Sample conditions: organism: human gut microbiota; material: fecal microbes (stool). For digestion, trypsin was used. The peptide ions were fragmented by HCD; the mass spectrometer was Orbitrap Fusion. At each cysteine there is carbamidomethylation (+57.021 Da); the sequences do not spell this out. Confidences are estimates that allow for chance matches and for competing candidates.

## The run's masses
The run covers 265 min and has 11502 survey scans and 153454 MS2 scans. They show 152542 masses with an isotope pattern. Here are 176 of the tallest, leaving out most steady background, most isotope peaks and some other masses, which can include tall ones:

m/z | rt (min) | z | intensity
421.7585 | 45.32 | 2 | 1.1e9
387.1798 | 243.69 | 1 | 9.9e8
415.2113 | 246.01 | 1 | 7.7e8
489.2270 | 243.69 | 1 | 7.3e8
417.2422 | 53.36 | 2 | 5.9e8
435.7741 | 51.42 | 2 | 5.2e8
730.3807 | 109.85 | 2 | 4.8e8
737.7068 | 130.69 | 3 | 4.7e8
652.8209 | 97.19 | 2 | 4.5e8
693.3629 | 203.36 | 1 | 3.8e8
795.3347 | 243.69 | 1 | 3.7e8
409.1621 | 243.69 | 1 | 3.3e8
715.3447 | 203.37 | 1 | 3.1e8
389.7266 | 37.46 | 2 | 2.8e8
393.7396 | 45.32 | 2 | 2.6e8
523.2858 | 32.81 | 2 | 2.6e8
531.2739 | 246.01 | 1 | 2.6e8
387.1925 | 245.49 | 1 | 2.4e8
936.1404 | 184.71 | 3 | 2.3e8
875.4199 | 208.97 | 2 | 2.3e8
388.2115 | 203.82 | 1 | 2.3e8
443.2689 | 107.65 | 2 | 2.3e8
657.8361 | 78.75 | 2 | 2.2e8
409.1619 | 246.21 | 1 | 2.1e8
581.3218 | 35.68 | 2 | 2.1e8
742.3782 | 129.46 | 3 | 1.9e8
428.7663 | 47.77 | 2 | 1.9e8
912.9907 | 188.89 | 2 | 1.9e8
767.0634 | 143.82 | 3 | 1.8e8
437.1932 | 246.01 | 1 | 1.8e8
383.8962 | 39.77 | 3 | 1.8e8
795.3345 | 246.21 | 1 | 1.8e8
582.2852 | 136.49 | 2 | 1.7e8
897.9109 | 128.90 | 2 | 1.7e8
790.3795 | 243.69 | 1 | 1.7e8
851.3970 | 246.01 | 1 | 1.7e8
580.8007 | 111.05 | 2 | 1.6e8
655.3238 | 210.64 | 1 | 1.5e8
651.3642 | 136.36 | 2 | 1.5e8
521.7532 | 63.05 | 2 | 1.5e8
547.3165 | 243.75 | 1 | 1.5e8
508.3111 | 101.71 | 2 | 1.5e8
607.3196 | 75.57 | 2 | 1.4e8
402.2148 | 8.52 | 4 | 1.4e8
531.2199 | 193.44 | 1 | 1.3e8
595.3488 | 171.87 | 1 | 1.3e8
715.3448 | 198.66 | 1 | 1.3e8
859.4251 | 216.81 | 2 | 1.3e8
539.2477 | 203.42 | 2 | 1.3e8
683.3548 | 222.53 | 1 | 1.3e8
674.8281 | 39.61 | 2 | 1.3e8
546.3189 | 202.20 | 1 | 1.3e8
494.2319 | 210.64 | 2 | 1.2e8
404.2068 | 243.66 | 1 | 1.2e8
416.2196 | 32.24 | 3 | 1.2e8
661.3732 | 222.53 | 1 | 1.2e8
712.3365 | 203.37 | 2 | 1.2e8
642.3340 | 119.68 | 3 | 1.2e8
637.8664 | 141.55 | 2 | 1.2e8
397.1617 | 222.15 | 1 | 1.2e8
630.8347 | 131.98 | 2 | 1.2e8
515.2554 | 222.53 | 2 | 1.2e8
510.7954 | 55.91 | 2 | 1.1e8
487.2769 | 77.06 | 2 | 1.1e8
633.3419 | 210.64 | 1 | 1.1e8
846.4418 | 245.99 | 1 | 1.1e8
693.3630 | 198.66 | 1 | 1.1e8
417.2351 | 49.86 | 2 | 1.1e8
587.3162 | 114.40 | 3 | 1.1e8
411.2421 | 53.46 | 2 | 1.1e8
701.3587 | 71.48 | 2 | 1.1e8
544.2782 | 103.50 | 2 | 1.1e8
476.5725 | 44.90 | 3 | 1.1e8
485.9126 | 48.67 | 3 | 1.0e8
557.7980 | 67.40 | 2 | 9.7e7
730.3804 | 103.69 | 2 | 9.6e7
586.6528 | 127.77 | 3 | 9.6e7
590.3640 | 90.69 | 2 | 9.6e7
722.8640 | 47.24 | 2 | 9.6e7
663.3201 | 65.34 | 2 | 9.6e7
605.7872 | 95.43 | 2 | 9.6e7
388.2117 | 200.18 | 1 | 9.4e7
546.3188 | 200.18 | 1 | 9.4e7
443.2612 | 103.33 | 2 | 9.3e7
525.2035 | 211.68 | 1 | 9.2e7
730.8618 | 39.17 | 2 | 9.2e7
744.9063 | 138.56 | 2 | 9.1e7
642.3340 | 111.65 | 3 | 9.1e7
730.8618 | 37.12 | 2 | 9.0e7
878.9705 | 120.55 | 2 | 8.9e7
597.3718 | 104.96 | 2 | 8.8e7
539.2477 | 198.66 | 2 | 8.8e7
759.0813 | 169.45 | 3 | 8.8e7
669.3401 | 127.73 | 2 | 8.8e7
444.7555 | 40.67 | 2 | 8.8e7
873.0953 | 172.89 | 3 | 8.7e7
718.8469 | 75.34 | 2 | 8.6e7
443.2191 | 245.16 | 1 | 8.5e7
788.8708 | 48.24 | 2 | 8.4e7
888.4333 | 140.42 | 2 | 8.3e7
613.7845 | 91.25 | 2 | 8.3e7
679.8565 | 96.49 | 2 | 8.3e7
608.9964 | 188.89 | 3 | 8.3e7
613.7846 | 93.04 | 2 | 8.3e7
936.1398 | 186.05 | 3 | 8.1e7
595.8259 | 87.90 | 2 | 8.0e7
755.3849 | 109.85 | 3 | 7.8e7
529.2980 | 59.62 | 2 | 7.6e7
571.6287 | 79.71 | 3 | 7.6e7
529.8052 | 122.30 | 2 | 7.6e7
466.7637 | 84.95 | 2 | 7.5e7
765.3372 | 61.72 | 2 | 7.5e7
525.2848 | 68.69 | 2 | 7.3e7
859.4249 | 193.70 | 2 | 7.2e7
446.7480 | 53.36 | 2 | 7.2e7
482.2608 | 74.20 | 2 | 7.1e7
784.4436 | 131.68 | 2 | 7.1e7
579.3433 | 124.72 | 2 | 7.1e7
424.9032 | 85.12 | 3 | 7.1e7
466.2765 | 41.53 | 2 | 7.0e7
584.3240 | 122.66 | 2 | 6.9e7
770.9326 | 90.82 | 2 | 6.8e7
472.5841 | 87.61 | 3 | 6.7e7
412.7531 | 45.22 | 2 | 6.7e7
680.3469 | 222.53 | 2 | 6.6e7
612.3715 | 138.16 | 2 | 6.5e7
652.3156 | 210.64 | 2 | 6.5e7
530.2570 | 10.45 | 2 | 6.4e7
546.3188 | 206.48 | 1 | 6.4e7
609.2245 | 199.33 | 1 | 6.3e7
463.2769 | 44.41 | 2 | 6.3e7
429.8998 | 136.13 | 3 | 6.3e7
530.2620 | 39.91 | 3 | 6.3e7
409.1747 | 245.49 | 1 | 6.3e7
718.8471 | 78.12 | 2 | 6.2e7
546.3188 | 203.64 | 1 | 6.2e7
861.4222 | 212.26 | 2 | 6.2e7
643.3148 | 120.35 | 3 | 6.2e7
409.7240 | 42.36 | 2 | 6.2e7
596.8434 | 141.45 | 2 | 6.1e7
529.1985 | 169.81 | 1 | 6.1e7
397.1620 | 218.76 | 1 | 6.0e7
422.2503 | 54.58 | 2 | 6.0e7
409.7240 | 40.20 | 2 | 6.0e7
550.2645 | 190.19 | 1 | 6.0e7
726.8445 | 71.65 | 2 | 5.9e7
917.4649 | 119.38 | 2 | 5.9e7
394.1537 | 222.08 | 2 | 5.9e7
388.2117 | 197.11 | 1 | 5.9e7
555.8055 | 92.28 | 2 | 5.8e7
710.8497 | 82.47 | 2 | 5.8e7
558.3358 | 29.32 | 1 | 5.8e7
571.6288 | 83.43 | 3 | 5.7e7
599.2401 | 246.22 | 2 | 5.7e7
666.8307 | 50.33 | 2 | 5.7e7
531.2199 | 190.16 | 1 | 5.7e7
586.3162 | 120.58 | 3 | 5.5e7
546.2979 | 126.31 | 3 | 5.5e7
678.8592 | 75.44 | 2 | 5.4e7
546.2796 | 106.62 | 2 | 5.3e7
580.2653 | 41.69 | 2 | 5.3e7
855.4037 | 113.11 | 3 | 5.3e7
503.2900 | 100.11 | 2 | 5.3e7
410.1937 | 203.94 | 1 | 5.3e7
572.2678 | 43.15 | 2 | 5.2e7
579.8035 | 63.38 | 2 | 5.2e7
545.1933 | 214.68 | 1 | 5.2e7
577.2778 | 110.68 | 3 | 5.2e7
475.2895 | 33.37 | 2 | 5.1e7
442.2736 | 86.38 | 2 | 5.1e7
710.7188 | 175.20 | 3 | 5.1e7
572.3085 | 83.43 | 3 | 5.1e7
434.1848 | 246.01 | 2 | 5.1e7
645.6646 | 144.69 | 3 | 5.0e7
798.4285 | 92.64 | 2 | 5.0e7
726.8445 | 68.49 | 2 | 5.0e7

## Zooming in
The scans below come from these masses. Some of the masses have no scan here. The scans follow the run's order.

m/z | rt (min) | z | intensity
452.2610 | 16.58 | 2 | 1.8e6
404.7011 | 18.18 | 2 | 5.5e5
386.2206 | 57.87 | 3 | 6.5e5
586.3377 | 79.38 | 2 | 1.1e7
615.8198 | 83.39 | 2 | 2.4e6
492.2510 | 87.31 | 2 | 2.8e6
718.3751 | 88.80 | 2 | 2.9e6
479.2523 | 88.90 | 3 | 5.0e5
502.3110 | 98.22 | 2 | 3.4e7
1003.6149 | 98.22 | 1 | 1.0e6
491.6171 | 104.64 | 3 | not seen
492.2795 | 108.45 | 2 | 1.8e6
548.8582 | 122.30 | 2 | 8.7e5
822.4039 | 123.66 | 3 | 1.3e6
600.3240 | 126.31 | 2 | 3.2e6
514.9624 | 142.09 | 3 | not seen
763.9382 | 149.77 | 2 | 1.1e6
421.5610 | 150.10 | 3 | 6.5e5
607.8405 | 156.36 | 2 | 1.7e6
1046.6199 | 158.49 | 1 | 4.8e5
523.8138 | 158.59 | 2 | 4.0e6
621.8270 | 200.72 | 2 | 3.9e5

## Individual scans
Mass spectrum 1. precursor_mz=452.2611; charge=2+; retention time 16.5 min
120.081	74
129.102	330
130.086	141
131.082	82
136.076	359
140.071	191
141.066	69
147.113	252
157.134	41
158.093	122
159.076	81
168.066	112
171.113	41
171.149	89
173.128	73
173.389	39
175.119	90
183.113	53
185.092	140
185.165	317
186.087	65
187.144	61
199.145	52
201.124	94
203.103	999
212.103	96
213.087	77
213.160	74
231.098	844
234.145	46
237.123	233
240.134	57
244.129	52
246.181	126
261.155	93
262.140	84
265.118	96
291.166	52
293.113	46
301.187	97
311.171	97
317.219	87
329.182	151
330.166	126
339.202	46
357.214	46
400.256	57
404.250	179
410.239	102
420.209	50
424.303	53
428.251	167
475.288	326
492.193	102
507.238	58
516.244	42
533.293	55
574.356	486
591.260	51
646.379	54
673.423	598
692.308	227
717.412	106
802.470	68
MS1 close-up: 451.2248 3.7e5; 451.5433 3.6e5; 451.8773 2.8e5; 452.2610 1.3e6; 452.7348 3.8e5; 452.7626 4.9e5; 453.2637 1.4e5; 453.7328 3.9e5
Peak labels:
| m/z | ion |
|---|---|
| 147.113 | y1+ +K |
| 246.181 | y2+ +V |
| 317.219 | y3+ +A |
| 404.250 | y4+ +S |
| 475.288 | y5+ +A |
| 574.356 | y6+ +V |
| 673.423 | y7+ +V |
| 802.470 | y8+ +E |
| 231.098 | b2+ +TE |
| 330.166 | b3+ +V |
| 129.102 | y1-H2O+ |
| 130.086 | y1-NH3+ |
| 213.087 | b2-H2O+ |
| 203.103 | a2+ |
| 131.082 | AS-CO internal |
| 141.066 | AS-H2O internal |
| 159.076 | AS internal |
| 171.113 | VA internal |
| 171.149 | VV-CO internal |
| 199.145 | VV internal |
| 329.182 | VASA internal |
| 357.214 | VVAS internal |
Candidate: TEVVASAVK
Match probability: 0.99

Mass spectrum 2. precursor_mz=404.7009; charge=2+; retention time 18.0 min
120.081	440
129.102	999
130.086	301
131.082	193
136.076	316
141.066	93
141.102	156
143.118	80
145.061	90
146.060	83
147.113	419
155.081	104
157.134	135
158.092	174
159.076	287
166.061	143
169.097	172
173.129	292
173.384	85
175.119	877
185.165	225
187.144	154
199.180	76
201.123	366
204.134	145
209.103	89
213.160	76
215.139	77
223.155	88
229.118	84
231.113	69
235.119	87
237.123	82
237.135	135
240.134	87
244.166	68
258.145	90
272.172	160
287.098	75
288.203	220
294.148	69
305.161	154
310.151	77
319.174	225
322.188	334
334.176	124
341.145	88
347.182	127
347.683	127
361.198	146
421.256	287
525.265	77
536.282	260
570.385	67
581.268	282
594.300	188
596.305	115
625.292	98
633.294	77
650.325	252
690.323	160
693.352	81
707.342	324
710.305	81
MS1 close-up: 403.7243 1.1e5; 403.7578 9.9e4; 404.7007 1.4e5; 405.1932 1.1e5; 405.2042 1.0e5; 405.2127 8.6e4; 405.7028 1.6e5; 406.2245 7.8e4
Peak labels:
| m/z | ion |
|---|---|
| 175.119 | y1+ +R |
| 322.188 | y2+ +F |
| 421.256 | y3+ +V |
| 536.282 | y4+ +D |
| 650.325 | y5+ +N |
| 707.342 | y6+ +G |
| 159.076 | b2+ +TG |
| 158.092 | y1-NH3+ |
| 305.161 | y2-NH3+ |
| 633.294 | y5-NH3+ |
| 690.323 | y6-NH3+ |
| 141.066 | b2-H2O+ |
| 131.082 | a2+ |
| 287.098 | GND internal |
| 120.081 | imm. F |
Candidate: TGNDVFR
Match probability: 0.99

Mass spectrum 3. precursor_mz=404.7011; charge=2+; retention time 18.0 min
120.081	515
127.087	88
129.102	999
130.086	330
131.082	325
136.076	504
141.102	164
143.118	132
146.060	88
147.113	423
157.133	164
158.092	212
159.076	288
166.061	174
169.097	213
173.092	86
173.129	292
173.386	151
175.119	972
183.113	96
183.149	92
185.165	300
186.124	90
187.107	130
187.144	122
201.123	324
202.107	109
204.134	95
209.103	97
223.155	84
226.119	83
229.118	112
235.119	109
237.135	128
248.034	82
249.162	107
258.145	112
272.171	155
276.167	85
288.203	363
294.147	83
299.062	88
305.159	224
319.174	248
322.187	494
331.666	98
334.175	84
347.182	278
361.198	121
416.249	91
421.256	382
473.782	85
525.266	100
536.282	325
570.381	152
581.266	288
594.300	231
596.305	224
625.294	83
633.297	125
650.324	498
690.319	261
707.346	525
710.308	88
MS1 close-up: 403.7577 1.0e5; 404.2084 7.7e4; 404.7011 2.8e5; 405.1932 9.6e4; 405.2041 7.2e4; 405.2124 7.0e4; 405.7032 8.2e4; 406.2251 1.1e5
The same precursor as scan 2 and at about the same time. Shared peaks include scan 2's b2+, y1+, y2+, y3+, y4+, y5+ and y6+.
Peak labels:
| m/z | ion |
|---|---|
| 175.119 | y1+ +R |
| 322.187 | y2+ +F |
| 421.256 | y3+ +V |
| 536.282 | y4+ +D |
| 650.324 | y5+ +N |
| 707.346 | y6+ +G |
| 159.076 | b2+ +TG |
| 158.092 | y1-NH3+ |
| 305.159 | y2-NH3+ |
| 633.297 | y5-NH3+ |
| 690.319 | y6-NH3+ |
| 131.082 | a2+ |
| 120.081 | imm. F |
Candidate: TGNDVFR
Match probability: 0.99

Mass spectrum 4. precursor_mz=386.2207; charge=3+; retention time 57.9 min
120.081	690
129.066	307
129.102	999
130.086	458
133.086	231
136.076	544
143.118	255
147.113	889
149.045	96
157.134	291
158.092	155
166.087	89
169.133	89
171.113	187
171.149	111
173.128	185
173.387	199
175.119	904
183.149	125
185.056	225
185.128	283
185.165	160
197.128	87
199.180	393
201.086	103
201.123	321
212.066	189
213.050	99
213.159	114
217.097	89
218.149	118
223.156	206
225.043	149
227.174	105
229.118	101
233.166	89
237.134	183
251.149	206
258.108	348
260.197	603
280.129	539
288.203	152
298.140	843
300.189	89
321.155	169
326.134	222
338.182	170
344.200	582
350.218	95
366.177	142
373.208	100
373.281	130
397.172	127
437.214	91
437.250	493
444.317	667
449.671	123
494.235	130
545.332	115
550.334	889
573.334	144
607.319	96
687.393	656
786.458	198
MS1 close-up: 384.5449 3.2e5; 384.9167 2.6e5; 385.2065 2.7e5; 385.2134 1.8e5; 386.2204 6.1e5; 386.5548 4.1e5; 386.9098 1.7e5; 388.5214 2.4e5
Peak labels:
| m/z | ion |
|---|---|
| 175.119 | y1+ +R |
| 338.182 | y2+ +Y |
| 437.250 | y3+ +V |
| 550.334 | y4+ +I |
| 687.393 | y5+ +H |
| 344.200 | y5++ |
| 786.458 | y6+ +V |
| 171.113 | b2+ +LG |
| 607.319 | b6+ |
| 158.092 | y1-NH3+ |
| 321.155 | y2-NH3+ |
| 143.118 | a2+ |
| 258.108 | GAE internal |
| 350.218 | VHI internal |
| 366.177 | EVH internal |
| 437.214 | AEVH internal |
| 136.076 | imm. Y |
Candidate: LGAEVHIVYR
Match probability: 0.99

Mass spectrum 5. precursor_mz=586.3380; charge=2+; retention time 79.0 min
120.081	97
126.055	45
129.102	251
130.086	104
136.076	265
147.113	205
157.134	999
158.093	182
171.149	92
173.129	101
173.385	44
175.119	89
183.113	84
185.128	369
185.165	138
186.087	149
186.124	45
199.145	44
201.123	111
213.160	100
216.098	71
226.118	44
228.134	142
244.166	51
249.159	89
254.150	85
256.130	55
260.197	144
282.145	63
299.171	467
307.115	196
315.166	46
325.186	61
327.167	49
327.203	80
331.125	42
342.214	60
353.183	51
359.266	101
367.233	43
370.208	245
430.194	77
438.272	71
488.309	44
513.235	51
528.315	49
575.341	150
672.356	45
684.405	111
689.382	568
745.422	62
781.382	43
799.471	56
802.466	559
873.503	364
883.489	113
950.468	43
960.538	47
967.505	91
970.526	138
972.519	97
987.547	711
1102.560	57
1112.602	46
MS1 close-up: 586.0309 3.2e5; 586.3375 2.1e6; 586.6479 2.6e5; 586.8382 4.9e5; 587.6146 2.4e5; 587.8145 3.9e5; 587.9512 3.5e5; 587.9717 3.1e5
Peak labels:
| m/z | ion |
|---|---|
| 147.113 | y1+ +K |
| 260.197 | y2+ +L |
| 359.266 | y3+ +V |
| 488.309 | y4+ +E |
| 575.341 | y5+ +S |
| 689.382 | y6+ +N |
| 802.466 | y7+ +L |
| 873.503 | y8+ +A |
| 987.547 | y9+ +N |
| 185.128 | b2+ +AL |
| 299.171 | b3+ +N |
| 370.208 | b4+ +A |
| 129.102 | y1-H2O+ |
| 130.086 | y1-NH3+ |
| 672.356 | y6-NH3+ |
| 970.526 | y9-NH3+ |
| 282.145 | b3-NH3+ |
| 353.183 | b4-NH3+ |
| 157.134 | a2+ |
| 342.214 | a4+ |
| 158.093 | NA-CO internal |
| 185.165 | VL-CO internal |
| 186.087 | NA internal |
| 213.160 | VL internal |
| 228.134 | LN internal |
| 315.166 | LNS internal |
| 331.125 | NSE internal |
| 430.194 | NSEV internal |
Candidate: ALNALNSEVLK
Match probability: 0.99

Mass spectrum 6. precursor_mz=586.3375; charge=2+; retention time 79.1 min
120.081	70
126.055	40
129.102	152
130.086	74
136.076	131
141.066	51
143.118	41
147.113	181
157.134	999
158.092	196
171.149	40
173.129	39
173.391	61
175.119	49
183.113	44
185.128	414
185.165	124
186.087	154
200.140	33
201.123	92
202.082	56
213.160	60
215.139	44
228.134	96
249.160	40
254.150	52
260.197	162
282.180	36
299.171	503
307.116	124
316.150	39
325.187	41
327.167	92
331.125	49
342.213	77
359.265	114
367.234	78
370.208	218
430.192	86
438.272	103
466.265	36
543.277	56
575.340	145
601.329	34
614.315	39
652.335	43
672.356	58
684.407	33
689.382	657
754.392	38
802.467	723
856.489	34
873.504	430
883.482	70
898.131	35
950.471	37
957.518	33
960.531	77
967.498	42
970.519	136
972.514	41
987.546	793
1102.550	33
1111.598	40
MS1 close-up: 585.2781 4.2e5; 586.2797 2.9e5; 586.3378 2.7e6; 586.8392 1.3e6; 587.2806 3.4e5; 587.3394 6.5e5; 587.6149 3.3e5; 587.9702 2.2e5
Same precursor as scan 5 and at about the same time. Recurring here: that scan's y1+, y2+, y3+, y5+, y6+, y7+, y8+ and y9+.
Peak labels:
| m/z | ion |
|---|---|
| 147.113 | y1+ +K |
| 260.197 | y2+ +L |
| 359.265 | y3+ +V |
| 575.340 | y5+ +SE |
| 689.382 | y6+ +N |
| 802.467 | y7+ +L |
| 873.504 | y8+ +A |
| 987.546 | y9+ +N |
| 185.128 | b2+ +AL |
| 299.171 | b3+ +N |
| 370.208 | b4+ +A |
| 129.102 | y1-H2O+ |
| 130.086 | y1-NH3+ |
| 672.356 | y6-NH3+ |
| 970.519 | y9-NH3+ |
| 466.265 | b5-NH3+ |
| 157.134 | a2+ |
| 342.213 | a4+ |
| 158.092 | NA-CO internal |
| 185.165 | VL-CO internal |
| 186.087 | NA internal |
| 200.140 | LN-CO internal |
| 202.082 | NS internal |
| 213.160 | VL internal |
| 228.134 | LN internal |
| 316.150 | SEV internal |
| 331.125 | NSE internal |
| 430.192 | NSEV internal |
Candidate: ALNALNSEVLK
Match probability: 0.99

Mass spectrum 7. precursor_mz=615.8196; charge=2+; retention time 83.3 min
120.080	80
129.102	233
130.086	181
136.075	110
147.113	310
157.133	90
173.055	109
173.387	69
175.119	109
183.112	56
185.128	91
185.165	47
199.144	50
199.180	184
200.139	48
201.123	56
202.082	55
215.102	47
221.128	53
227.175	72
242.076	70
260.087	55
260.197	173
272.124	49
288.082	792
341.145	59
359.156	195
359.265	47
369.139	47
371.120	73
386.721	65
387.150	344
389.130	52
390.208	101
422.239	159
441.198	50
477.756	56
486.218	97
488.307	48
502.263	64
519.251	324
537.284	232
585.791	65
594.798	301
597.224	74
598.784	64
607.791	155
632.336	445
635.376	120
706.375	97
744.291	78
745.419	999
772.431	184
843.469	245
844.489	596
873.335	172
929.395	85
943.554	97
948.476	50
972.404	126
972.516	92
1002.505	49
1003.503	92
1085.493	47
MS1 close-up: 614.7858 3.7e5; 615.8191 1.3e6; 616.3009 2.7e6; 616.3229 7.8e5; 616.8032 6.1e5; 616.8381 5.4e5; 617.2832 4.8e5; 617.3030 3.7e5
Peak labels:
| m/z | ion |
|---|---|
| 175.119 | y1+ +R |
| 390.208 | y3+ +NT |
| 519.251 | y4+ +E |
| 632.336 | y5+ +L |
| 745.419 | y6+ +L |
| 844.489 | y7+ +V |
| 943.554 | y8+ +V |
| 173.055 | b2+ +DG |
| 288.082 | b3+ +D |
| 387.150 | b4+ +V |
| 486.218 | b5+ +V |
| 369.139 | b4-H2O+ |
| 260.087 | a3+ |
| 359.156 | a4+ |
| 199.144 | VV internal |
| 199.180 | LL-CO internal |
| 215.102 | DV internal |
| 227.175 | LL internal |
| 272.124 | GDV internal |
Candidate: DGDVVLLENTR
Match probability: 0.99

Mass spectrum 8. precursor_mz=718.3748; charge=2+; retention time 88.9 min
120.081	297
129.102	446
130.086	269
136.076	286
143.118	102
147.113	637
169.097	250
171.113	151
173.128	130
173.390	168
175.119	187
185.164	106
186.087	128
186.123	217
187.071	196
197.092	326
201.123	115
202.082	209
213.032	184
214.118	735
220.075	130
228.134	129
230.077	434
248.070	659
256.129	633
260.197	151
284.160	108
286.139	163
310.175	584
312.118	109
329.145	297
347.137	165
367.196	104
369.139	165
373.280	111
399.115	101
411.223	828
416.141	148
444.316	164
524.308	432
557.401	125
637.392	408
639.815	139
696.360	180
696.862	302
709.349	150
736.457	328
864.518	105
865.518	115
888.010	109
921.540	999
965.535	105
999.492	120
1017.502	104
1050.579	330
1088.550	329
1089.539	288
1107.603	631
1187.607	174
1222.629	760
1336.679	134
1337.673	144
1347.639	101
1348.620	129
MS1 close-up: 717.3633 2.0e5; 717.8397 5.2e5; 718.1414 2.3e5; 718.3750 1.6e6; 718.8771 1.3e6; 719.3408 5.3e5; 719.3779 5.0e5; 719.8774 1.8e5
Peak labels:
| m/z | ion |
|---|---|
| 147.113 | y1+ +K |
| 310.175 | y2+ +Y |
| 411.223 | y3+ +T |
| 524.308 | y4+ +L |
| 637.392 | y5+ +L |
| 736.457 | y6+ +V |
| 864.518 | y7+ +Q |
| 921.540 | y8+ +G |
| 1050.579 | y9+ +E |
| 1107.603 | y10+ +G |
| 1222.629 | y11+ +D |
| 1336.679 | y12+ +N |
| 214.118 | b2+ +VN |
| 329.145 | b3+ +D |
| 129.102 | y1-H2O+ |
| 130.086 | y1-NH3+ |
| 197.092 | b2-NH3+ |
| 312.118 | b3-NH3+ |
| 369.139 | b4-NH3+ |
| 186.123 | a2+ |
| 186.087 | GQ internal |
| 187.071 | GE internal |
| 202.082 | ND-CO internal |
| 228.134 | QV internal |
| 230.077 | ND internal |
| 416.141 | NDGE internal |
| 136.076 | imm. Y |
| 865.518 | y7+ 13C |
| 1337.673 | y12+ 13C |
Candidate: VNDGEGQVLLTYK
Match probability: 0.99

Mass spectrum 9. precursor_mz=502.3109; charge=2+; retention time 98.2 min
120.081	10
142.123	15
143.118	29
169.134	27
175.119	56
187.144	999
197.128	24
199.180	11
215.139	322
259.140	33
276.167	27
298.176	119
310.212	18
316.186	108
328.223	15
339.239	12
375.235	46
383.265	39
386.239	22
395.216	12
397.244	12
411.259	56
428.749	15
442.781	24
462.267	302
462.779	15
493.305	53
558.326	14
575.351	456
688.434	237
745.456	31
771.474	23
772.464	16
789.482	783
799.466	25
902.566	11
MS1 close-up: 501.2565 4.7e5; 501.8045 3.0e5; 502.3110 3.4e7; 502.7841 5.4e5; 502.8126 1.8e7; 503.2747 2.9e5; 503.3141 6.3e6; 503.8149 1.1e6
Peak labels:
| m/z | ion |
|---|---|
| 175.119 | y1+ +R |
| 276.167 | y2+ +T |
| 375.235 | y3+ +V |
| 462.267 | y4+ +S |
| 575.351 | y5+ +L |
| 688.434 | y6+ +L |
| 789.482 | y7+ +T |
| 902.566 | y8+ +L |
| 215.139 | b2+ +TL |
| 316.186 | b3+ +T |
| 259.140 | y2-NH3+ |
| 558.326 | y5-NH3+ |
| 771.474 | y7-H2O+ |
| 386.239 | y7-H2O++ |
| 442.781 | y8-H2O++ |
| 197.128 | b2-H2O+ |
| 298.176 | b3-H2O+ |
| 411.259 | b4-H2O+ |
| 187.144 | a2+ |
| 493.305 | precursor-H2O++ |
| 310.212 | LTL-H2O internal |
| 328.223 | LTL internal |
Candidate: TLTLLSVTR
Match probability: 0.99

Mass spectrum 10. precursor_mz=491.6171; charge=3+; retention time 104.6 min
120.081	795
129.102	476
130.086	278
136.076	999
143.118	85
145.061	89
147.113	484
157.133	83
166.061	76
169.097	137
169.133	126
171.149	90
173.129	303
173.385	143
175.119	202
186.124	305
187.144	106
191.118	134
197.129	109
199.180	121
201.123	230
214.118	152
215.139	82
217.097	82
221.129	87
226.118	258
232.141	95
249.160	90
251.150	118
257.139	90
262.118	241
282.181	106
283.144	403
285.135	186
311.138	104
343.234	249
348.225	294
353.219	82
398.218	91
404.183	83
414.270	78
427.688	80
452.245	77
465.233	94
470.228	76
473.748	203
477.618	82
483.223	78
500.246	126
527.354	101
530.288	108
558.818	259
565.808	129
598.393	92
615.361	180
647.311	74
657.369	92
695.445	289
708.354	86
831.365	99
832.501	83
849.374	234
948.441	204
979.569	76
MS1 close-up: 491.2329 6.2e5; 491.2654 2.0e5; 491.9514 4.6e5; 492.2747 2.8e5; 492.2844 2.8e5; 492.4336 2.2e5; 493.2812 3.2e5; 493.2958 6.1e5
Peak labels:
| m/z | ion |
|---|---|
| 147.113 | y1+ +K |
| 343.234 | y3+ +PV |
| 414.270 | y4+ +A |
| 527.354 | y5+ +I |
| 598.393 | y6+ +A |
| 695.445 | y7+ +P |
| 348.225 | y7++ |
| 832.501 | y8+ +H |
| 979.569 | y9+ +F |
| 558.818 | y10++ +H |
| 615.361 | y11++ +L |
| 145.061 | b1+ +(+43.01)-T |
| 473.748 | b8++ |
| 530.288 | b9++ +I |
| 565.808 | b10++ +A |
| 129.102 | y1-H2O+ |
| 130.086 | y1-NH3+ |
| 226.118 | b2-H2O+ |
| 282.181 | PAI internal |
| 353.219 | PAIA internal |
| 398.218 | LHF internal |
| 120.081 | imm. F |
Candidate: (+43.01)-TVLHFHPAIAPVK
Match probability: 0.45
Could also be: (+43.01)-TVLHFHPALAPVK (confidence 0.45)

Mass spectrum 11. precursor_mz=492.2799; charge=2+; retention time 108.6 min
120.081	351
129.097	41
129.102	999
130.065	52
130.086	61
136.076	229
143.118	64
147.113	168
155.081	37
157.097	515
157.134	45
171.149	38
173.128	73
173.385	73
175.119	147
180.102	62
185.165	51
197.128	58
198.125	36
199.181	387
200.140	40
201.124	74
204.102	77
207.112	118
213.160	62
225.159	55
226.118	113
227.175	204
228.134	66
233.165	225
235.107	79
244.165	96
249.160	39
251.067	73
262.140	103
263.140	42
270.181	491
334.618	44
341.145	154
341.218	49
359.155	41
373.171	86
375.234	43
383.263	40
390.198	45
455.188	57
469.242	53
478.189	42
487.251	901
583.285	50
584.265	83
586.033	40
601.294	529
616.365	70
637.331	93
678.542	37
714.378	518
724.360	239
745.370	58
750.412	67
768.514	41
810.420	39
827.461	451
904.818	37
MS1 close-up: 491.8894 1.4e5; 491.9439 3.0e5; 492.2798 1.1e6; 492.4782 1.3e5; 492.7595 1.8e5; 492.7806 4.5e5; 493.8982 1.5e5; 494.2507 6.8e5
Peak labels:
| m/z | ion |
|---|---|
| 147.113 | y1+ +K |
| 262.140 | y2+ +D |
| 390.198 | y3+ +Q |
| 487.251 | y4+ +P |
| 601.294 | y5+ +N |
| 714.378 | y6+ +L |
| 827.461 | y7+ +L |
| 157.097 | b1+ +(+43.01)-I |
| 270.181 | b2+ +L |
| 383.263 | b3+ +L |
| 130.086 | y1-NH3+ |
| 373.171 | y3-NH3+ |
| 469.242 | y4-H2O+ |
| 583.285 | y5-H2O+ |
| 584.265 | y5-NH3+ |
| 129.102 | a1+ |
| 198.125 | PQ-CO internal |
| 199.181 | LL-CO internal |
| 200.140 | LN-CO internal |
| 226.118 | PQ internal |
| 227.175 | LL internal |
| 228.134 | LN internal |
| 341.145 | PQD internal |
| 341.218 | LLN internal |
| 455.188 | NPQD internal |
Candidate: (+43.01)-ILLNPQDK
Match probability: 0.90

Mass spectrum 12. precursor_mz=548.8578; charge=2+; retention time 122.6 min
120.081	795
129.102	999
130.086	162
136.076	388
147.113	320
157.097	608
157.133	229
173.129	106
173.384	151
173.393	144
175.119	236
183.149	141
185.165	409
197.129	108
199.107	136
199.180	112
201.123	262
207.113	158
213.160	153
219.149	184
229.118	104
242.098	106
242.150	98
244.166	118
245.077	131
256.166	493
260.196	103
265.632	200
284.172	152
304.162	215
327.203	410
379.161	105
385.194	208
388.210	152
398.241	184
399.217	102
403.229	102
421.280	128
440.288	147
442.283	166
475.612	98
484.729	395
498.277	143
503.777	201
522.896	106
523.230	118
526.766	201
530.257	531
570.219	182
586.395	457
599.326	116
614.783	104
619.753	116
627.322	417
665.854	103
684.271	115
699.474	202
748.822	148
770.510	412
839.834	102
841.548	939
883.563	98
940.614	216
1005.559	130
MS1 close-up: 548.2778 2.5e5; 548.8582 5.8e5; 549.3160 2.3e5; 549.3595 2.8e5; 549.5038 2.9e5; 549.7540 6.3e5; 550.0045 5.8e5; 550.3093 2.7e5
Peak labels:
| m/z | ion |
|---|---|
| 147.113 | y1+ +K |
| 586.395 | y5+ |
| 699.474 | y6+ +L |
| 770.510 | y7+ +A |
| 841.548 | y8+ +A |
| 421.280 | y8++ |
| 940.614 | y9+ +V |
| 157.097 | b1+ +(+43.01)-L |
| 256.166 | b2+ +V |
| 327.203 | b3+ +A |
| 398.241 | b4+ +A |
| 130.086 | y1-NH3+ |
| 129.102 | a1+ |
| 242.150 | VAA internal |
| 440.288 | PTIK internal |
Candidate: (+43.01)-LVAALPTIKK
Match probability: 0.85

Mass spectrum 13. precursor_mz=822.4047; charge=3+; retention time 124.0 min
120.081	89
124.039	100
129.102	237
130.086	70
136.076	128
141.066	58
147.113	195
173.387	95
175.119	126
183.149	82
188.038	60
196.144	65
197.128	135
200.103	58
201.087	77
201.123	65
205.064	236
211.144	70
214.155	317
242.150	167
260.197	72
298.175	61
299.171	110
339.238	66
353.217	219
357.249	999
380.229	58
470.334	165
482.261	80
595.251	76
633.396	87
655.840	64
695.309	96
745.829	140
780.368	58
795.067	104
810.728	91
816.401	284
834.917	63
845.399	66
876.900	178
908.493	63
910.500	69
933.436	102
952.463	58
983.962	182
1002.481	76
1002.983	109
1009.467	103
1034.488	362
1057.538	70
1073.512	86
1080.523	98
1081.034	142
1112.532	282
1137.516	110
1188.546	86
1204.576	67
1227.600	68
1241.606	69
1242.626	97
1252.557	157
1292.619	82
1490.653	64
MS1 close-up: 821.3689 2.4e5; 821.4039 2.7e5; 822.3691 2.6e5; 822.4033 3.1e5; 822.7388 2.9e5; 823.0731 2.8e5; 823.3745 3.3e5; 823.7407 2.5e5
Peak labels:
| m/z | ion |
|---|---|
| 175.119 | y1+ +R |
| 595.251 | y5+ |
| 1009.467 | y9+ |
| 1137.516 | y10+ +Q |
| 1252.557 | y11+ +D |
| 695.309 | y12++ +H |
| 1490.653 | y13+ +T |
| 745.829 | y13++ |
| 876.900 | y15++ +YV |
| 933.436 | y16++ +L |
| 983.962 | y17++ +T |
| 1034.488 | y18++ +T |
| 1112.532 | y20++ +GV |
| 242.150 | b2+ +QL |
| 299.171 | b3+ +G |
| 1188.546 | y11-CH4SO+ |
| 1002.481 | y18-CH4SO++ |
| 380.229 | b4-H2O+ |
| 482.261 | b5-NH3+ |
| 655.840 | b12-H2O++ |
| 834.917 | b15-H2O++ |
| 214.155 | a2+ |
| 816.401 | precursor-H2O+++ |
| 136.076 | imm. Y |
| 1002.983 | y18-CH4SO++ 13C |
Candidate: QLGVTTLYVTHDQTEALTM(+15.99)GDR
Match probability: 0.99

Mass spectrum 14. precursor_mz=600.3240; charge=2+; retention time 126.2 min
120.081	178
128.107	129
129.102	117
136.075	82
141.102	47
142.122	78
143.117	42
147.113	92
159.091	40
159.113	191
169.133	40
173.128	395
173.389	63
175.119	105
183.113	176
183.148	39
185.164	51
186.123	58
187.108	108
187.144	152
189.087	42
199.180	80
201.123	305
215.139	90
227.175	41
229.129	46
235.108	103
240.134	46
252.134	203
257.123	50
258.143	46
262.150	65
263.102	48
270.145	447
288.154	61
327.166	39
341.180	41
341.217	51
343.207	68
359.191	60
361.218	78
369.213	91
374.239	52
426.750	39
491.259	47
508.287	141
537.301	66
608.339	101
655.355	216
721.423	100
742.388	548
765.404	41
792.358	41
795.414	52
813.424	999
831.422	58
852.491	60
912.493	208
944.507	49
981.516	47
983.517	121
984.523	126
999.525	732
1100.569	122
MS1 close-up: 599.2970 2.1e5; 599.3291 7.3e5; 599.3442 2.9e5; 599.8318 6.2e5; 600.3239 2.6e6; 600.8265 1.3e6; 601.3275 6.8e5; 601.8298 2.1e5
Peak labels:
| m/z | ion |
|---|---|
| 175.119 | y1+ +R |
| 262.150 | y2+ +S |
| 361.218 | y3+ +V |
| 508.287 | y4+ +F |
| 655.355 | y5+ +F |
| 742.388 | y6+ +S |
| 813.424 | y7+ +A |
| 912.493 | y8+ +V |
| 999.525 | y9+ +S |
| 1100.569 | y10+ +T |
| 201.123 | b2+ +VT |
| 288.154 | b3+ +S |
| 343.207 | y3-H2O+ |
| 491.259 | y4-NH3+ |
| 795.414 | y7-H2O+ |
| 981.516 | y9-H2O+ |
| 183.113 | b2-H2O+ |
| 270.145 | b3-H2O+ |
| 369.213 | b4-H2O+ |
| 173.128 | a2+ |
| 159.113 | SV-CO internal |
| 187.108 | SV internal |
| 189.087 | TS internal |
| 235.108 | SF internal |
| 240.134 | SVA-H2O internal |
| 258.143 | SVA internal |
| 359.191 | TSVA internal |
| 120.081 | imm. F |
Candidate: VTSVASFFVSR
Match probability: 0.99

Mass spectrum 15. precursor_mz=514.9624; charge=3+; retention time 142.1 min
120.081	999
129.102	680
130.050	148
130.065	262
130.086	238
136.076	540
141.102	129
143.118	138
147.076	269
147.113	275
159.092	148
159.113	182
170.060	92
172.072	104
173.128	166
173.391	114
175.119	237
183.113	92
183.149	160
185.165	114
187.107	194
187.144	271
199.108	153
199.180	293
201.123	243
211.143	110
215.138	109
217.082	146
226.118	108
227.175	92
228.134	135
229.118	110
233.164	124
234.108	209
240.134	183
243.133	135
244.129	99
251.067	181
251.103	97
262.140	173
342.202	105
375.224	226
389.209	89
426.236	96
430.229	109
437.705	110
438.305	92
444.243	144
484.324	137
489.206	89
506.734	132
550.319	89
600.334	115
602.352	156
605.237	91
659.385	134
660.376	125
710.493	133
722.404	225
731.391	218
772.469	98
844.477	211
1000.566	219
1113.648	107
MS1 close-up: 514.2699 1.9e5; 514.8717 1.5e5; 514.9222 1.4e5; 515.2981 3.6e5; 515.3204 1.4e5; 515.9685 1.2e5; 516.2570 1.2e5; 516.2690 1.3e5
Peak labels:
| m/z | ion |
|---|---|
| 147.113 | y1+ +K |
| 262.140 | y2+ +D |
| 375.224 | y3+ +L |
| 602.352 | y5+ +NL |
| 731.391 | y6+ +E |
| 844.477 | y7+ +I |
| 1000.566 | y9+ +GV |
| 1113.648 | y10+ +L |
| 722.404 | y13++ +SDK |
| 187.107 | b2+ +VS |
| 430.229 | b4+ +DK |
| 600.334 | b6+ +LG |
| 129.102 | y1-H2O+ |
| 130.086 | y1-NH3+ |
| 244.129 | y2-H2O+ |
| 159.113 | a2+ |
| 342.202 | VIE internal |
| 444.243 | SDKL internal |
Candidate: VSDKLGVIENLLDK
Match probability: 0.99

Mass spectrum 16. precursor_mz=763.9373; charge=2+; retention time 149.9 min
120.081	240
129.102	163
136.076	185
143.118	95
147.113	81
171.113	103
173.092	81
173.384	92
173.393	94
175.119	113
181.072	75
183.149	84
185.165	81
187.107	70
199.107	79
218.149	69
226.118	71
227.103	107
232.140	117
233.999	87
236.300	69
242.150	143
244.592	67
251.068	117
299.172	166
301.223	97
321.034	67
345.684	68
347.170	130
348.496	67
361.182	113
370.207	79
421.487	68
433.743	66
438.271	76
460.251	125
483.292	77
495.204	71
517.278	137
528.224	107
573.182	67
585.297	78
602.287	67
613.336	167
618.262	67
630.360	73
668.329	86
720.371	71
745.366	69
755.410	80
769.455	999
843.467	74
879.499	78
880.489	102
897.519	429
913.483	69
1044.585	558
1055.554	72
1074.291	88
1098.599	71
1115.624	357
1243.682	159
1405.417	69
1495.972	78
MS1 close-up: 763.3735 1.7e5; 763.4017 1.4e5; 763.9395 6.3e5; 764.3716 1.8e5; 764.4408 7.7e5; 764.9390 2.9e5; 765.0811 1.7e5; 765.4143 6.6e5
Peak labels:
| m/z | ion |
|---|---|
| 175.119 | y1+ +R |
| 232.140 | y2+ +G |
| 361.182 | y3+ +E |
| 460.251 | y4+ +V |
| 769.455 | y7+ +PVL |
| 897.519 | y8+ +Q |
| 1044.585 | y9+ +F |
| 1115.624 | y10+ +A |
| 1243.682 | y11+ +Q |
| 171.113 | b2+ +LG |
| 483.292 | b5+ +IQA |
| 630.360 | b6+ +F |
| 879.499 | y8-H2O+ |
| 880.489 | y8-NH3+ |
| 1098.599 | y10-NH3+ |
| 613.336 | b6-NH3+ |
| 143.118 | a2+ |
| 226.118 | QP internal |
| 242.150 | IQ internal |
| 299.172 | GIQ internal |
| 347.170 | QAF internal |
| 370.207 | GIQA internal |
| 438.271 | QPVL internal |
| 120.081 | imm. F |
Candidate: LGIQAFQPVLVEGR
Match probability: 0.99

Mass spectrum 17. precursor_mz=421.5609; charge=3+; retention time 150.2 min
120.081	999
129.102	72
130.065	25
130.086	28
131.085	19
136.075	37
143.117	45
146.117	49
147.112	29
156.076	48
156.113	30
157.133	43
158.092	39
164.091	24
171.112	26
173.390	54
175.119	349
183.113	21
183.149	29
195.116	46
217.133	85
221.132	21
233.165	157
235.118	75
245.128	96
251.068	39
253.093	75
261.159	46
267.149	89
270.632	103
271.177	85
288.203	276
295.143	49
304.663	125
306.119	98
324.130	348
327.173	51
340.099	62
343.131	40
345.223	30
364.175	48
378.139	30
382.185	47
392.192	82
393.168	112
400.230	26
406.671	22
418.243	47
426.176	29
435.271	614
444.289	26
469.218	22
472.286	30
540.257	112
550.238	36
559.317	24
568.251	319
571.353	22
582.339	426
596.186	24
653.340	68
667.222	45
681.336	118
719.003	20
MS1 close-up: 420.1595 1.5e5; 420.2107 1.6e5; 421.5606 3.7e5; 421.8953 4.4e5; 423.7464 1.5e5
Peak labels:
| m/z | ion |
|---|---|
| 175.119 | y1+ +R |
| 288.203 | y2+ +I |
| 435.271 | y3+ +F |
| 582.339 | y4+ +F |
| 324.130 | b3+ +ADH |
| 568.251 | b5+ +PF |
| 681.336 | b6+ +L |
| 158.092 | y1-NH3+ |
| 271.177 | y2-NH3+ |
| 418.243 | y3-NH3+ |
| 306.119 | b3-H2O+ |
| 550.238 | b5-H2O+ |
| 540.257 | a5+ |
| 653.340 | a6+ |
| 217.133 | PF-CO internal |
| 233.165 | FL-CO internal |
| 235.118 | HP internal |
| 245.128 | PF internal |
| 253.093 | DH internal |
| 261.159 | FL internal |
| 267.149 | FF-CO internal |
| 295.143 | FF internal |
| 382.185 | HPF internal |
| 120.081 | imm. F |
Candidate: ADHPFLFFIR
Match probability: 0.99

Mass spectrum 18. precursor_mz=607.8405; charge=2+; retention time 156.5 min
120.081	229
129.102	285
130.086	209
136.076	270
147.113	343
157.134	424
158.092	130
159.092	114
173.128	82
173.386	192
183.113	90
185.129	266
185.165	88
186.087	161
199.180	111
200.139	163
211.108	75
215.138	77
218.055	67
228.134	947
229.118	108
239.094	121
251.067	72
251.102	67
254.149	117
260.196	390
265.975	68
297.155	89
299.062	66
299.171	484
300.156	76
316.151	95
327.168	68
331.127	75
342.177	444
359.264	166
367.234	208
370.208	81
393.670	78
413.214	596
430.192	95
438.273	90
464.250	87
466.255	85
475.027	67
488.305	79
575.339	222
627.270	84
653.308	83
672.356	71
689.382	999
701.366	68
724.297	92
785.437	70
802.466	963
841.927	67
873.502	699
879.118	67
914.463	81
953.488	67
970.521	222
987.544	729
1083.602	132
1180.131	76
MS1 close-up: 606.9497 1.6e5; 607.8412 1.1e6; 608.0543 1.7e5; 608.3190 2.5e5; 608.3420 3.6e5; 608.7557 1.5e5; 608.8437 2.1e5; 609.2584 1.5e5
Compared with scan 5, the neutral mass is about 43.01 Da heavier. Shared peaks include scan 5's y2+, y3+, y4+, y5+, y6+, y7+, y8+ and y9+. Moved by the same mass: that scan's b2+ to 228.134, b3+ to 342.177, b4+ to 413.214.
Peak labels:
| m/z | ion |
|---|---|
| 147.113 | y1+ +K |
| 260.196 | y2+ +L |
| 359.264 | y3+ +V |
| 488.305 | y4+ +E |
| 575.339 | y5+ +S |
| 689.382 | y6+ +N |
| 802.466 | y7+ +L |
| 873.502 | y8+ +A |
| 987.544 | y9+ +N |
| 228.134 | b2+ +(+43.01)-AL |
| 342.177 | b3+ +N |
| 413.214 | b4+ +A |
| 129.102 | y1-H2O+ |
| 130.086 | y1-NH3+ |
| 672.356 | y6-NH3+ |
| 785.437 | y7-NH3+ |
| 970.521 | y9-NH3+ |
| 1083.602 | y10-NH3+ |
| 200.139 | a2+ |
| 157.134 | AL-CO internal |
| 158.092 | NA-CO internal |
| 185.129 | AL internal |
| 186.087 | NA internal |
| 211.108 | EV-H2O internal |
| 229.118 | EV internal |
| 299.171 | LNA internal |
| 316.151 | SEV internal |
| 430.192 | NSEV internal |
Candidate: (+43.01)-ALNALNSEVLK
Match probability: 0.90

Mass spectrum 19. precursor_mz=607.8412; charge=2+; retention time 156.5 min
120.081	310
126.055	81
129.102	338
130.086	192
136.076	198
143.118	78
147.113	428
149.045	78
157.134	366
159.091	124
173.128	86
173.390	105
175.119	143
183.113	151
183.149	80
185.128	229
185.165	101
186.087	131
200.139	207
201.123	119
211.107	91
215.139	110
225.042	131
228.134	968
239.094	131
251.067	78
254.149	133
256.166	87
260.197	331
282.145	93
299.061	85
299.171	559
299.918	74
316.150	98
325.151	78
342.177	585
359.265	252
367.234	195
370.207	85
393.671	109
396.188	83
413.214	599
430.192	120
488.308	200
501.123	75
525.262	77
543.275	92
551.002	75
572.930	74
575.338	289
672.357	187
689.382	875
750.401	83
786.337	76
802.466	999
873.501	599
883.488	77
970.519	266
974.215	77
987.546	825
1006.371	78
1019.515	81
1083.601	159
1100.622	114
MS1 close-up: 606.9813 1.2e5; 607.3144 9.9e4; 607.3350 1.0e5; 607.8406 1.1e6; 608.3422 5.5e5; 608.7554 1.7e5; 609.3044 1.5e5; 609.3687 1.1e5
The same precursor as scan 18 and at about the same time. Recurring here: scan 18's y2+, y3+, y4+, y5+, y6+, y7+, y8+ and y9+.
Peak labels:
| m/z | ion |
|---|---|
| 147.113 | y1+ +K |
| 260.197 | y2+ +L |
| 359.265 | y3+ +V |
| 488.308 | y4+ +E |
| 575.338 | y5+ +S |
| 689.382 | y6+ +N |
| 802.466 | y7+ +L |
| 873.501 | y8+ +A |
| 987.546 | y9+ +N |
| 1100.622 | y10+ +L |
| 228.134 | b2+ +(+43.01)-AL |
| 342.177 | b3+ +N |
| 413.214 | b4+ +A |
| 129.102 | y1-H2O+ |
| 130.086 | y1-NH3+ |
| 672.357 | y6-NH3+ |
| 970.519 | y9-NH3+ |
| 1083.601 | y10-NH3+ |
| 325.151 | b3-NH3+ |
| 396.188 | b4-NH3+ |
| 200.139 | a2+ |
| 157.134 | AL-CO internal |
| 185.128 | AL internal |
| 186.087 | NA internal |
| 299.171 | LNA internal |
| 316.150 | SEV internal |
| 430.192 | NSEV internal |
Candidate: (+43.01)-ALNALNSEVLK
Match probability: 0.85

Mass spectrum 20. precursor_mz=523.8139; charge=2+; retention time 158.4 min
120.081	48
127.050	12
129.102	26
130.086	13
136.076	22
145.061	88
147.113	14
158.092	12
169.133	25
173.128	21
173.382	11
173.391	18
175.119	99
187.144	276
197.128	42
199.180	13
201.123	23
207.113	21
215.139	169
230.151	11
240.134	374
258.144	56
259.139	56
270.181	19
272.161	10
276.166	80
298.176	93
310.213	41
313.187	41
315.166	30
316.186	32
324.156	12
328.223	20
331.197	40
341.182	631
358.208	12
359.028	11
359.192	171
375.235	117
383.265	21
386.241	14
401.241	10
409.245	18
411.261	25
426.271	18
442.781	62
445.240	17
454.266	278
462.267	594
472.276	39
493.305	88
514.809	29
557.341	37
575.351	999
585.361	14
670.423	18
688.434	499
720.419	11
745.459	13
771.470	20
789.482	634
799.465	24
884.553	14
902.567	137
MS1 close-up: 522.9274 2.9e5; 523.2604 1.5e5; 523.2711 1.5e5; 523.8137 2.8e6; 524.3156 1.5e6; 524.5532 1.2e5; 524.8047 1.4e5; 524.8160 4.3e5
Relative to scan 9, the neutral mass is about 43.01 Da heavier. The peaks in common include scan 9's y1+, y2+, y3+, y4+, y5+, y6+, y7+ and y8+. Moved by the same mass: that scan's b2+ to 258.144, b3+ to 359.192.
Peak labels:
| m/z | ion |
|---|---|
| 175.119 | y1+ +R |
| 276.166 | y2+ +T |
| 375.235 | y3+ +V |
| 462.267 | y4+ +S |
| 575.351 | y5+ +L |
| 688.434 | y6+ +L |
| 789.482 | y7+ +T |
| 902.567 | y8+ +L |
| 145.061 | b1+ +(+43.01)-T |
| 258.144 | b2+ +L |
| 359.192 | b3+ +T |
| 472.276 | b4+ +L |
| 585.361 | b5+ +L |
| 158.092 | y1-NH3+ |
| 259.139 | y2-NH3+ |
| 358.208 | y3-NH3+ |
| 445.240 | y4-NH3+ |
| 557.341 | y5-H2O+ |
| 670.423 | y6-H2O+ |
| 386.241 | y7-H2O++ |
| 884.553 | y8-H2O+ |
| 442.781 | y8-H2O++ |
| 240.134 | b2-H2O+ |
| 341.182 | b3-H2O+ |
| 454.266 | b4-H2O+ |
| 230.151 | a2+ |
| 331.197 | a3+ |
| 514.809 | precursor-H2O++ |
| 173.128 | LS-CO internal |
| 187.144 | LT-CO internal |
| 197.128 | LT-H2O internal |
| 201.123 | LS internal |
| 215.139 | LT internal |
| 310.213 | LTL-H2O internal |
| 328.223 | LTL internal |
| 401.241 | LSVT internal |
Candidate: (+43.01)-TLTLLSVTR
Match probability: 0.90

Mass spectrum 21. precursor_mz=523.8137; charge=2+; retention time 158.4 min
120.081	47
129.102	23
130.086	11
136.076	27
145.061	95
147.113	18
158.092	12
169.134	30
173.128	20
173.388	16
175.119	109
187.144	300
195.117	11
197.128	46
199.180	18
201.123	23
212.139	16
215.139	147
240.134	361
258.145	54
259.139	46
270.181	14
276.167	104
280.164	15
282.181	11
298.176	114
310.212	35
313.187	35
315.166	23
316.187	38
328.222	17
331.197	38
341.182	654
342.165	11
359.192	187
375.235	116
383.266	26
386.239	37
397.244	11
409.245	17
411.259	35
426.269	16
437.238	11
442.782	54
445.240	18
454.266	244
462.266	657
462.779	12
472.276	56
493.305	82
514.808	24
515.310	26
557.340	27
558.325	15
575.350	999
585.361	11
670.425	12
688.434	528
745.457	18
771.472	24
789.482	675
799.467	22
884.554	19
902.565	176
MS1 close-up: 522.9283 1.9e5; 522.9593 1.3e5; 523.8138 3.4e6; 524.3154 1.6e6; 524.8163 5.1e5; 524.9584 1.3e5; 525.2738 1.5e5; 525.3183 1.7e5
The same precursor as scan 20 and at about the same time. The peaks in common include that scan's y1+, y2+, y3+, y4+, y5+, y6+, y7+ and y8+.
Peak labels:
| m/z | ion |
|---|---|
| 175.119 | y1+ +R |
| 276.167 | y2+ +T |
| 375.235 | y3+ +V |
| 462.266 | y4+ +S |
| 575.350 | y5+ +L |
| 688.434 | y6+ +L |
| 789.482 | y7+ +T |
| 902.565 | y8+ +L |
| 145.061 | b1+ +(+43.01)-T |
| 258.145 | b2+ +L |
| 359.192 | b3+ +T |
| 472.276 | b4+ +L |
| 585.361 | b5+ +L |
| 158.092 | y1-NH3+ |
| 259.139 | y2-NH3+ |
| 445.240 | y4-NH3+ |
| 557.340 | y5-H2O+ |
| 558.325 | y5-NH3+ |
| 670.425 | y6-H2O+ |
| 386.239 | y7-H2O++ |
| 884.554 | y8-H2O+ |
| 442.782 | y8-H2O++ |
| 240.134 | b2-H2O+ |
| 341.182 | b3-H2O+ |
| 454.266 | b4-H2O+ |
| 331.197 | a3+ |
| 514.808 | precursor-H2O++ |
| 173.128 | LS-CO internal |
| 187.144 | LT-CO internal |
| 197.128 | LT-H2O internal |
| 201.123 | LS internal |
| 215.139 | LT internal |
| 310.212 | LTL-H2O internal |
| 328.222 | LTL internal |
| 515.310 | precursor-H2O++ 13C |
Candidate: (+43.01)-TLTLLSVTR
Match probability: 0.90

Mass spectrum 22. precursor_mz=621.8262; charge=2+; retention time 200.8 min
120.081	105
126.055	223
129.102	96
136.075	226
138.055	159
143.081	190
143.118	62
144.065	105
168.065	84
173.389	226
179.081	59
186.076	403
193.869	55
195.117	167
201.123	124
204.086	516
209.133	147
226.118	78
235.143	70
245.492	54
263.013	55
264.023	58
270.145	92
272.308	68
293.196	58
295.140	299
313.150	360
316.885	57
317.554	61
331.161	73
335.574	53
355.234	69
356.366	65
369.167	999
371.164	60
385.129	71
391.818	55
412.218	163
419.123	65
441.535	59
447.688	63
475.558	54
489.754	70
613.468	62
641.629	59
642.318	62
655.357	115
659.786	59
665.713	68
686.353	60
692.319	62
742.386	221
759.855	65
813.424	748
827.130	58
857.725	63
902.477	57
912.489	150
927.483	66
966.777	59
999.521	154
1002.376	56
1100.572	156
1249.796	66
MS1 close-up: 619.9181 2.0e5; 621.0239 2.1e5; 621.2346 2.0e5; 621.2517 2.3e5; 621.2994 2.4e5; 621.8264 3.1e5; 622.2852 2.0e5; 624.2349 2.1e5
Compared with scan 14, this peptide measures about 43.00 Da heavier. Shared peaks include scan 14's y5+, y6+, y7+, y8+, y9+ and y10+. Moved by the same mass: that scan's b3+ to 331.161.
Peak labels:
| m/z | ion |
|---|---|
| 655.357 | y5+ |
| 742.386 | y6+ +S |
| 813.424 | y7+ +A |
| 912.489 | y8+ +V |
| 999.521 | y9+ +S |
| 1100.572 | y10+ +T |
| 143.081 | b1+ +(+43.01)-V |
| 331.161 | b3+ +TS |
| 226.118 | b2-H2O+ |
| 313.150 | b3-H2O+ |
| 412.218 | b4-H2O+ |
| 120.081 | imm. F |
Candidate: (+43.01)-VTSVASFFVSR
Match probability: 0.90

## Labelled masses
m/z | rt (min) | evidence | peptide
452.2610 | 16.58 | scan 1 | TEVVASAVK
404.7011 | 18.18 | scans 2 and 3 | TGNDVFR
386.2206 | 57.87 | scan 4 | LGAEVHIVYR
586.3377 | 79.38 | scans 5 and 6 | ALNALNSEVLK
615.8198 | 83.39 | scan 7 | DGDVVLLENTR
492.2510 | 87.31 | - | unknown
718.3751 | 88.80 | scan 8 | VNDGEGQVLLTYK
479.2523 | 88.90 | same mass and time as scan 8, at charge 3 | VNDGEGQVLLTYK
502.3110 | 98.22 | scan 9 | TLTLLSVTR
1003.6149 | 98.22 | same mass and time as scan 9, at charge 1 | TLTLLSVTR
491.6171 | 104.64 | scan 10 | (+43.01)-TVLHFHPAIAPVK (I or L uncertain)
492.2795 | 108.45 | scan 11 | (+43.01)-ILLNPQDK
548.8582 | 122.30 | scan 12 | (+43.01)-LVAALPTIKK
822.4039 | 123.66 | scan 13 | QLGVTTLYVTHDQTEALTM(+15.99)GDR
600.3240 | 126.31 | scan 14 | VTSVASFFVSR
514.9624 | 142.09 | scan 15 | VSDKLGVIENLLDK
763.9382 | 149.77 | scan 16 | LGIQAFQPVLVEGR
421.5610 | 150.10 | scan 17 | ADHPFLFFIR
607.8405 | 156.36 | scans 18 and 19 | (+43.01)-ALNALNSEVLK
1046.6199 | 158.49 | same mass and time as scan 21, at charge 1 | (+43.01)-TLTLLSVTR
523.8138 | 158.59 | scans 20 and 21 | (+43.01)-TLTLLSVTR
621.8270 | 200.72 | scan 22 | (+43.01)-VTSVASFFVSR